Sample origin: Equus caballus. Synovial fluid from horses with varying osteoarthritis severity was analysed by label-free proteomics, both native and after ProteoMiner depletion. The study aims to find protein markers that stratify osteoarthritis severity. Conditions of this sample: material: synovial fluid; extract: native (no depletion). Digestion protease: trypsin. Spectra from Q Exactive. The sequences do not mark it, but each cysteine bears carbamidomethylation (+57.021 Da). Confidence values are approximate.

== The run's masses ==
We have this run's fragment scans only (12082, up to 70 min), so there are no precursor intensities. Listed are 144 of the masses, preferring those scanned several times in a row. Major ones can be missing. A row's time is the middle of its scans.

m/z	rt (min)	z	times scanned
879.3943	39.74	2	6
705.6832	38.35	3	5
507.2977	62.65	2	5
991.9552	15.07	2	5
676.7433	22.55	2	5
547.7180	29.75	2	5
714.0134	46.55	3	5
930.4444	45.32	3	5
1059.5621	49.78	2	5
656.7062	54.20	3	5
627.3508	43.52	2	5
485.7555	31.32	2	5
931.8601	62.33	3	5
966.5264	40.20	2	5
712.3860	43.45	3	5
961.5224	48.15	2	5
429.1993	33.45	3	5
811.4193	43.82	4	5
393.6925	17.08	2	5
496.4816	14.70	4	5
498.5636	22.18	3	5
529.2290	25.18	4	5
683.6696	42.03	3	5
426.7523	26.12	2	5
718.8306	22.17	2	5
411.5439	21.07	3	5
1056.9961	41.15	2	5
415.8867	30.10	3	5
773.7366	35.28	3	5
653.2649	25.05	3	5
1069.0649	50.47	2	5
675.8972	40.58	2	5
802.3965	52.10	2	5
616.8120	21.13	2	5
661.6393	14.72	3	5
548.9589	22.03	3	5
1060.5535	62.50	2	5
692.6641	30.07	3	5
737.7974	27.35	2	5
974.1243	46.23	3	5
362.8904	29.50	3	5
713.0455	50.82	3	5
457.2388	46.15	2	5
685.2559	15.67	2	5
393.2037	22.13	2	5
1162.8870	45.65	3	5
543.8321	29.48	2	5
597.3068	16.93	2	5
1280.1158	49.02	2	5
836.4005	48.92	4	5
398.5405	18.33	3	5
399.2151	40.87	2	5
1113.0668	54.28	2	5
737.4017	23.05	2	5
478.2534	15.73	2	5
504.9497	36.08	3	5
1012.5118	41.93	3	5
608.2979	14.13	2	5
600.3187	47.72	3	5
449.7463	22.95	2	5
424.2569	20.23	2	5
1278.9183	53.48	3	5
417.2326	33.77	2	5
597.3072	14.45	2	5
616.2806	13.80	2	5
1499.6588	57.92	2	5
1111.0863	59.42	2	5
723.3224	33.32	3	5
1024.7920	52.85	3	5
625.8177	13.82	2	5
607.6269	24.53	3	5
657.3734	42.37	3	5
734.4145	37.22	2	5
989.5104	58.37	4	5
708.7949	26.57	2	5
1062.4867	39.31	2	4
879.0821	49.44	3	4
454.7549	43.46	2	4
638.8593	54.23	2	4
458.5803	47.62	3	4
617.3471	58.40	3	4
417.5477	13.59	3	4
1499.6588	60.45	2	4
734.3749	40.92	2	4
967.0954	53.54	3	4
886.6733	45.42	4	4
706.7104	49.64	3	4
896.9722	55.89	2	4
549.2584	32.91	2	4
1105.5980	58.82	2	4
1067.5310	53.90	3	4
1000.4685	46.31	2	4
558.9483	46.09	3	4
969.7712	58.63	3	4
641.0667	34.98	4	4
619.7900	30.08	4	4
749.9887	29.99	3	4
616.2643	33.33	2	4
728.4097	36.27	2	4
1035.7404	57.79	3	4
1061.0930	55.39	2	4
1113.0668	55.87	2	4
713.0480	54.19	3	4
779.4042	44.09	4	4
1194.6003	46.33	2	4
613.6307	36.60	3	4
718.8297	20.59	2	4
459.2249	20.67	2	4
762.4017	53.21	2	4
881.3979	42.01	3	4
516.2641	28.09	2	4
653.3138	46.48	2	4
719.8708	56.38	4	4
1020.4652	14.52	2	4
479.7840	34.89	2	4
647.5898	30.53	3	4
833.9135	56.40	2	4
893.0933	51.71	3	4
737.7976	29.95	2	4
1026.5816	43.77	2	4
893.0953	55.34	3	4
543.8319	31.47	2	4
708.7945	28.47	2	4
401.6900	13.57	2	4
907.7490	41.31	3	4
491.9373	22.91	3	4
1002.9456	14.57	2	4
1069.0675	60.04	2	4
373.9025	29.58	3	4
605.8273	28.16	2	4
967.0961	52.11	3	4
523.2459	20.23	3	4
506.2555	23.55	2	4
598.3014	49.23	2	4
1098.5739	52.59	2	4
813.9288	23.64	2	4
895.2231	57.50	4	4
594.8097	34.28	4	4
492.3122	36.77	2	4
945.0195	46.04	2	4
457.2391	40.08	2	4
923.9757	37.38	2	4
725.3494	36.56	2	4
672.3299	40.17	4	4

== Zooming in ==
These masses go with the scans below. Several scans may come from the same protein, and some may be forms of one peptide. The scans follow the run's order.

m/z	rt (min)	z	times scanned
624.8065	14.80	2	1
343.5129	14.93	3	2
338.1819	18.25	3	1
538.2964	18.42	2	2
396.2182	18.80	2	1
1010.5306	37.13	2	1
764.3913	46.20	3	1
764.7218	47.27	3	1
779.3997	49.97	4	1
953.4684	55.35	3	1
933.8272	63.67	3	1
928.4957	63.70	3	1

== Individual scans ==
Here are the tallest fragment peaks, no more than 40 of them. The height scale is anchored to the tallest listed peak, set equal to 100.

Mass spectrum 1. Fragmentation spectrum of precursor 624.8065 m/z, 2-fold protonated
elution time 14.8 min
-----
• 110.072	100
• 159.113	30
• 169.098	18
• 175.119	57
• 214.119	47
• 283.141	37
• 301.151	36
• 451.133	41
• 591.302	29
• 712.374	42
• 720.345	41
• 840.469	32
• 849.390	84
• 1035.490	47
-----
Putative peptide: VNSVEECQKR (confident)
Peak assignments: 849.390 (y(6)), 175.119 (y(1)), 1035.490 (y(8)), 214.119 (b(2)), 720.345 (y(5)), 283.141 (b(3)-H2O), 301.151 (b(3)), 591.302 (y(4))

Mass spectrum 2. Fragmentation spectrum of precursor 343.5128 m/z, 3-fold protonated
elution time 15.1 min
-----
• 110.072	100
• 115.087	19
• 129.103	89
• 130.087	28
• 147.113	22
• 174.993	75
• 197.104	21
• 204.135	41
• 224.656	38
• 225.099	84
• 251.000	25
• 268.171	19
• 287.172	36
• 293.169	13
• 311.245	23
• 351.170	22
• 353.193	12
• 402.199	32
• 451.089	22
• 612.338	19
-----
Putative peptide: SHKPLDM[Oxidation]GK (confident)
Peak assignments: 110.072 (imm(H)), 129.103 (y(1)-H2O), 225.099 (b(2)), 204.135 (y(2)), 287.172 (y(3)-CH4SO), 402.199 (y(4)-CH4SO), 130.087 (y(1)-NH3), 147.113 (y(1)), 351.170 (y(3)), 197.104 (a(2)), 612.338 (y(6)-CH4SO), 353.193 (b(3))

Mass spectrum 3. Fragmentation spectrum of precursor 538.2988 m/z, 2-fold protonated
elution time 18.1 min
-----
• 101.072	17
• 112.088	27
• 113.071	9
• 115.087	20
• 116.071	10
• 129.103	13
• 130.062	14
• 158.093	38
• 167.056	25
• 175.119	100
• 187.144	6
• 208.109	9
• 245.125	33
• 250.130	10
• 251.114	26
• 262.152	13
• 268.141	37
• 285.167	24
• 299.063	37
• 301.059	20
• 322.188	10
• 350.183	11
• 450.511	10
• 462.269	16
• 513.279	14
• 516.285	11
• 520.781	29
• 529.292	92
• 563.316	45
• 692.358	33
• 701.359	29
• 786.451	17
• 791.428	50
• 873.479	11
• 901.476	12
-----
Putative peptide: QRVETSISR (confident)
Peak assignments: 175.119 (y(1)), 529.292 (parent-H2O++), 791.428 (y(7)), 563.316 (y(5)), 158.093 (y(1)-NH3), 268.141 (b(2)-NH3), 692.358 (y(6)), 245.125 (y(2)-NH3), 701.359 (b(6)), 112.088 (imm(R-NH3)), 285.167 (b(2)), 101.072 (a(1)), 462.269 (y(4)), 513.279 (b(4)), 262.152 (y(2)), 901.476 (b(8)), 873.479 (a(8))

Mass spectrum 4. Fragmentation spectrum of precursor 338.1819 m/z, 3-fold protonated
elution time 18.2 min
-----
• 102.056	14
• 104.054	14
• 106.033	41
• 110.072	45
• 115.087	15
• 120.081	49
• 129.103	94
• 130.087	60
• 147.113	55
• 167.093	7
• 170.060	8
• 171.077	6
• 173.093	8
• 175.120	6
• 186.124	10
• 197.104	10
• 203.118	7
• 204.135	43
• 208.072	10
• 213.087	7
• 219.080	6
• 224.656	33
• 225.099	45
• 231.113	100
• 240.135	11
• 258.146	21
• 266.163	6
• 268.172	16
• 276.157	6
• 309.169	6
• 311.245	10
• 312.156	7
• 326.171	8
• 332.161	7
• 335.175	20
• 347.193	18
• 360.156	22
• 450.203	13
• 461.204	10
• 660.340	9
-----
Compared with scan 2, this peptide measures about 15.99 Da lighter. Recurring here: scan 2's b(2), y(1) and y(2). Moved by the same mass: that scan's y(3) to 335.175.
Putative peptide: SHKPLDMGK (confident)
Peak assignments: 129.103 (y(1)-H2O), 130.087 (y(1)-NH3), 147.113 (y(1)), 225.099 (b(2)), 110.072 (imm(H)), 204.135 (y(2)), 335.175 (y(3)), 104.054 (imm(M)), 450.203 (y(4)), 197.104 (a(2)), 186.124 (y(2)-H2O), 660.340 (y(6)), 326.171 (int(PLD)), 309.169 (y(8)+++)

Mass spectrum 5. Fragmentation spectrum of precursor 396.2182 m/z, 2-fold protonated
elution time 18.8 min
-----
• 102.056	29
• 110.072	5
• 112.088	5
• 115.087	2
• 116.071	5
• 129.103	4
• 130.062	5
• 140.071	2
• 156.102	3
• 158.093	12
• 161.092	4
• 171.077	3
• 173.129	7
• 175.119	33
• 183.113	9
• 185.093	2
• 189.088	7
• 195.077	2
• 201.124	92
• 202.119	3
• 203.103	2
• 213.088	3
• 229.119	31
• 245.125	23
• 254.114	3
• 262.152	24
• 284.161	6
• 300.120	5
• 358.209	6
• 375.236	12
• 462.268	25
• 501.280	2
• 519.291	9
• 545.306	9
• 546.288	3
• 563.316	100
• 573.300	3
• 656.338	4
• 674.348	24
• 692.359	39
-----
Against scan 3, the neutral mass is about 284.16 Da lighter. Shared peaks include that scan's y(1), y(2), y(4), y(5) and y(6). Shifted by that mass: scan 3's b(4) to 229.119 (b(2) here).
Putative peptide: VETSISR (confident)
Peak assignments: 563.316 (y(5)), 201.124 (a(2)), 692.359 (y(6)), 175.119 (y(1)), 229.119 (b(2)), 102.056 (imm(E)), 462.268 (y(4)), 262.152 (y(2)), 674.348 (y(6)-H2O), 245.125 (y(2)-NH3), 375.236 (y(3)), 158.093 (y(1)-NH3), 545.306 (y(5)-H2O), 189.088 (int(TS)), 358.209 (y(3)-NH3), 112.088 (imm(R-NH3)), 161.092 (int(TS-CO)), 171.077 (int(TS-H2O)), 546.288 (y(5)-NH3)

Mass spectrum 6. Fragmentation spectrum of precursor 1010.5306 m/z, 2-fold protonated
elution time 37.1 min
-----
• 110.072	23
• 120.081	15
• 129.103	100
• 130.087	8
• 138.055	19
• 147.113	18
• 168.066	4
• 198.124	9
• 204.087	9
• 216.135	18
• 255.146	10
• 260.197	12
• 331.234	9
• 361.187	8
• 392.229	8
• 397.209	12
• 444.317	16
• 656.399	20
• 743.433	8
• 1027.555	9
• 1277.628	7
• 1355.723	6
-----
Putative peptide: SKGFSSASQIFHSPDLAIK (confident)
Peak assignments: 129.103 (y(1)-H2O), 110.072 (imm(H)), 656.399 (y(6)), 216.135 (b(2)), 147.113 (y(1)), 444.317 (y(4)), 120.081 (imm(F)), 397.209 (int(PDLA)), 260.197 (y(2)), 255.146 (b(3)-H2O), 331.234 (y(3)), 198.124 (b(2)-H2O), 1027.555 (y(9)), 130.087 (y(1)-NH3), 743.433 (y(7)), 1277.628 (b(12)), 1355.723 (y(12))

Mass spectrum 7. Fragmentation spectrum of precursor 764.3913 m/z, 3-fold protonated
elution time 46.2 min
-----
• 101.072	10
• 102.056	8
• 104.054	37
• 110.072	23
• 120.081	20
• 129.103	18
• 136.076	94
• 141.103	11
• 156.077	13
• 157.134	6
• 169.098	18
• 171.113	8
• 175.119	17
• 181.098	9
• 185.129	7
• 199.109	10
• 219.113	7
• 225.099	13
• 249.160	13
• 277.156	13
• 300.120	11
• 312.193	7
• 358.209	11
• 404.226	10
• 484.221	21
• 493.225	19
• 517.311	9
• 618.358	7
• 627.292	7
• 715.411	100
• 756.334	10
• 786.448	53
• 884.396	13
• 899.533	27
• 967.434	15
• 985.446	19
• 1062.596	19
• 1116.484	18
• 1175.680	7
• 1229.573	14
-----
Putative peptide: LPQGCAEQTMLYLAPTLAASR (confident)
Peak assignments: 715.411 (y(7)), 136.076 (imm(Y)), 786.448 (y(8)), 104.054 (imm(M)), 899.533 (y(9)), 1062.596 (y(10)), 985.446 (b(9)), 169.098 (int(AP)), 1116.484 (b(10)), 175.119 (y(1)), 967.434 (b(9)-H2O), 1229.573 (b(11)), 884.396 (b(8)), 249.160 (int(LY-CO)), 277.156 (int(LY)), 358.209 (y(7)++), 141.103 (int(AP-CO)), 756.334 (b(7)), 404.226 (y(4)), 199.109 (int(PT)), 101.072 (imm(Q)), 517.311 (y(5)), 181.098 (int(PT-H2O)), 102.056 (imm(E)), 171.113 (int(PT-CO)), 618.358 (y(6)), 312.193 (int(PTL)), 185.129 (int(LA)), 1175.680 (y(11)), 627.292 (b(6)), 157.134 (int(LA-CO))

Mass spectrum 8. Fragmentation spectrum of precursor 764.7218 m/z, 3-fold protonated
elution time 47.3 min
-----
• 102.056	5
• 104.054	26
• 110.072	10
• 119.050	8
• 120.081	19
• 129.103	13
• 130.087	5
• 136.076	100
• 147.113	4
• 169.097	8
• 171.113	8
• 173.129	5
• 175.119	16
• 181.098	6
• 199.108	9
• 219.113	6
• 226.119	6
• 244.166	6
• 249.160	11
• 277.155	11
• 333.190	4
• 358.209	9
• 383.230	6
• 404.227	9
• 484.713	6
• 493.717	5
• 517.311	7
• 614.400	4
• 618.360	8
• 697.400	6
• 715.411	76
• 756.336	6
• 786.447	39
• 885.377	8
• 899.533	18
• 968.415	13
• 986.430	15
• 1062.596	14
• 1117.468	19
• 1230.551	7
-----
Compared with scan 7, this peptide measures about 0.99 Da heavier. Recurring here: that scan's y(4), y(5), y(6), y(7), y(7)++, y(8), y(9) and y(10). Shifted by that mass: scan 7's b(8) to 885.377, b(9) to 986.430, b(10) to 1117.468, b(11) to 1230.551.
Putative peptide: LPQGCAEQ[Deamidated]TMLYLAPTLAASR (fairly confident); LPQ[Deamidated]GCAEQTMLYLAPTLAASR (doubtful)
Peak assignments (best match): 136.076 (imm(Y)), 715.411 (y(7)), 786.447 (y(8)), 104.054 (imm(M)), 1117.468 (b(10)), 899.533 (y(9)), 175.119 (y(1)), 986.430 (b(9)), 1062.596 (y(10)), 968.415 (b(9)-H2O), 277.155 (int(LY)), 249.160 (int(LY-CO)), 404.227 (y(4)), 358.209 (y(7)++), 199.108 (int(PT)), 885.377 (b(8)), 171.113 (int(PT-CO)), 618.360 (y(6)), 169.097 (int(AP)), 1230.551 (b(11)), 517.311 (y(5)), 756.336 (b(7)), 181.098 (int(PT-H2O)), 697.400 (y(7)-H2O), 383.230 (int(LAPT)), 226.119 (int(PQ)), 102.056 (imm(E)), 333.190 (y(3))

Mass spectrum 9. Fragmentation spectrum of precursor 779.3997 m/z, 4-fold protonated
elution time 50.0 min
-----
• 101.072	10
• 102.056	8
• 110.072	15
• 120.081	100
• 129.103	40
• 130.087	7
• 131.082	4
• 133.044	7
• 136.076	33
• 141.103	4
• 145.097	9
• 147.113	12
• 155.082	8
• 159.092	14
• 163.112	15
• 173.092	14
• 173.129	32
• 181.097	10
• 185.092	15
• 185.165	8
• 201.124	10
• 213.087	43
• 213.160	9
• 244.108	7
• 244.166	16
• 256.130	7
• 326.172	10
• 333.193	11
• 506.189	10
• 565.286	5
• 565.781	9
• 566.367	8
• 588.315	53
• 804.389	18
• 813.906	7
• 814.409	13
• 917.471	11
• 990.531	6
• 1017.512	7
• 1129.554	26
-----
Putative peptide: KKEVYTATSIFQDDFVIPDISEPGTWK (fairly confident)
Peak assignments: 120.081 (imm(F)), 588.315 (y(5)), 213.087 (int(PD)), 129.103 (b(2)++), 136.076 (imm(Y)), 173.129 (int(SI-CO)), 1129.554 (y(10)), 804.389 (y(7)), 185.092 (int(PD-CO)), 173.092 (int(TA)), 159.092 (imm(W)), 814.409 (b(14)++ iso1), 147.113 (y(1)), 917.471 (y(8)), 333.193 (y(2)), 101.072 (imm(Q)), 506.189 (int(FQDD)), 326.172 (int(IPD)), 201.124 (int(SI)), 213.160 (int(VI)), 145.097 (int(TA-CO)), 155.082 (int(PG)), 102.056 (imm(E)), 185.165 (int(VI-CO)), 130.087 (y(1)-NH3), 813.906 (b(14)++), 256.130 (int(PGT)), 990.531 (b(9)-H2O), 565.286 (y(10)++)

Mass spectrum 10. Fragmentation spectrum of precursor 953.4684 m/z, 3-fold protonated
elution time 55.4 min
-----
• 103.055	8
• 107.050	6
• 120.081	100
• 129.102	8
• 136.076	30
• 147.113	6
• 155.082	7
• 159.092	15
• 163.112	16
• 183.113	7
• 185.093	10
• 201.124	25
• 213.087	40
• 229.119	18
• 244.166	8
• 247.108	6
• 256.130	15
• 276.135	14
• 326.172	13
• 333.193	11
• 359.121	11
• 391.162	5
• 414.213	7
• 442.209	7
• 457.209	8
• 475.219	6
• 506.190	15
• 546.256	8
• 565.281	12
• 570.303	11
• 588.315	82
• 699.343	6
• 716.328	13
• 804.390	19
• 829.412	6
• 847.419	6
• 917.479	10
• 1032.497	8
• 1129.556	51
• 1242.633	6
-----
Against scan 9, this peptide measures about 256.19 Da lighter. Shared peaks include that scan's y(1), y(2), y(5), y(7), y(8), y(10) and y(10)++.
Putative peptide: EVYTATSIFQDDFVIPDISEPGTWK (fairly confident)
Peak assignments: 120.081 (imm(F)), 588.315 (y(5)), 1129.556 (y(10)), 213.087 (int(PD)), 136.076 (imm(Y)), 201.124 (a(2)), 804.390 (y(7)), 229.119 (b(2)), 159.092 (imm(W)), 256.130 (int(PGT)), 506.190 (int(FQDD)), 276.135 (int(FQ)), 326.172 (int(IPD)), 565.281 (y(10)++), 570.303 (y(5)-H2O), 359.121 (int(QDD)), 333.193 (y(2)), 185.093 (int(PD-CO)), 917.479 (y(8)), 1032.497 (y(9)), 546.256 (b(5)-H2O), 129.102 (y(1)-H2O), 155.082 (int(PG)), 442.209 (int(PGTW)), 1242.633 (y(11)), 847.419 (b(8)-H2O), 699.343 (y(6)-H2O), 475.219 (b(4)-H2O), 147.113 (y(1)), 391.162 (int(FQD))

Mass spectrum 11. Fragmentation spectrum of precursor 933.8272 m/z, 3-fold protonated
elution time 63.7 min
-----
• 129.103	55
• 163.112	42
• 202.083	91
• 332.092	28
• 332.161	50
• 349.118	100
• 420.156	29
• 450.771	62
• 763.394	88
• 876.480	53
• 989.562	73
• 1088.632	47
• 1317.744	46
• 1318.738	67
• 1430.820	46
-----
Putative peptide: SNM[Oxidation]AFSPFSIASLLTQVLLGAGDSTKK (fairly confident)
Peak assignments: 349.118 (b(3)), 202.083 (b(2)), 763.394 (y(8)), 989.562 (y(10)), 1318.738 (y(13) iso1), 129.103 (y(1)-H2O), 876.480 (y(9)), 332.161 (int(FSP)), 1088.632 (y(11)), 1430.820 (y(14)), 1317.744 (y(13)), 420.156 (b(4)), 332.092 (b(3)-NH3)

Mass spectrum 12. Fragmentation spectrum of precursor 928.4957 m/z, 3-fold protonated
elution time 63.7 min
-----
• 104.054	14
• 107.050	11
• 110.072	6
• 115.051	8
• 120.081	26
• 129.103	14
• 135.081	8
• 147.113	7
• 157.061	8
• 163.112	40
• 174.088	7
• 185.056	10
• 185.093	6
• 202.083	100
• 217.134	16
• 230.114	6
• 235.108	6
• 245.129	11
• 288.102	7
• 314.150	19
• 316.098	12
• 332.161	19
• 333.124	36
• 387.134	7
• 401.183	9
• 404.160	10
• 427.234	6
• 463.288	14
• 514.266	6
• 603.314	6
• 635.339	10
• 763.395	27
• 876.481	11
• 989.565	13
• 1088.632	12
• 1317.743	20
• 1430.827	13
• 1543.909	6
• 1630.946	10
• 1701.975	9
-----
Relative to scan 11, the neutral mass is about 15.99 Da lighter. Recurring here: that scan's b(2), y(8), y(9), y(10), y(11), y(13) and y(14). Moved by the same mass: that scan's b(3) to 333.124, b(4) to 404.160.
Putative peptide: SNMAFSPFSIASLLTQVLLGAGDSTKK (confident)
Peak assignments: 202.083 (b(2)), 333.124 (b(3)), 763.395 (y(8)), 120.081 (imm(F)), 1317.743 (y(13)), 332.161 (int(FSP)), 314.150 (int(FSP-H2O)), 217.134 (int(PF-CO)), 104.054 (imm(M)), 129.103 (y(1)-H2O), 463.288 (y(4)), 989.565 (y(10)), 1430.827 (y(14)), 316.098 (b(3)-NH3), 1088.632 (y(11)), 245.129 (int(PF)), 876.481 (y(9)), 404.160 (b(4)), 1630.946 (y(16)), 185.056 (b(2)-NH3), 635.339 (y(6)), 1701.975 (y(17)), 387.134 (b(4)-NH3), 174.088 (a(2)), 147.113 (y(1)), 603.314 (int(PFSIAS)), 235.108 (int(FS)), 185.093 (int(SP)), 1543.909 (y(15)), 230.114 (int(TQ))

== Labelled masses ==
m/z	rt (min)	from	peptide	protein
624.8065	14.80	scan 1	VNSVEECQKR	KLKB1
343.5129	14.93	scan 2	SHKPLDM[Oxidation]GK	C4a anaphylatoxin (A0A9L0R7H5)
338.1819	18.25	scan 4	SHKPLDMGK	C4a anaphylatoxin (A0A9L0R7H5)
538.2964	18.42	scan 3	QRVETSISR	C4a anaphylatoxin (A0A9L0R7H5)
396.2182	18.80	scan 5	VETSISR	C4a anaphylatoxin (A0A9L0R7H5)
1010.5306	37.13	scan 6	SKGFSSASQIFHSPDLAIK	SERPING1
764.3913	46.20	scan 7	LPQGCAEQTMLYLAPTLAASR	C4a anaphylatoxin (A0A9L0R7H5)
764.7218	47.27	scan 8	LPQGCAEQ[Deamidated]TMLYLAPTLAASR (site uncertain)	C4a anaphylatoxin (A0A9L0R7H5)
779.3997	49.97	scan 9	KKEVYTATSIFQDDFVIPDISEPGTWK	C4a anaphylatoxin (A0A9L0R7H5)
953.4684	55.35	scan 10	EVYTATSIFQDDFVIPDISEPGTWK	C4a anaphylatoxin (A0A9L0R7H5)
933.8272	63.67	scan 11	SNM[Oxidation]AFSPFSIASLLTQVLLGAGDSTKK	SERPING1
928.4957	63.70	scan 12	SNMAFSPFSIASLLTQVLLGAGDSTKK	SERPING1

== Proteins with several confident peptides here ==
- Scans 2, 3, 4, 5, 7, 8, 9 and 10: 6 peptides of C4a anaphylatoxin (LOC100059239, A0A9L0R7H5). These scans cover residues 188-214, 615-623, 1006-1026 and 1166-1174 of its 1744 residues.
- Scans 6, 11 and 12: 2 peptides of Serpin family G member 1 (SERPING1, F7CZW9). These scans cover residues 233-259 and 283-301 of its 568 residues.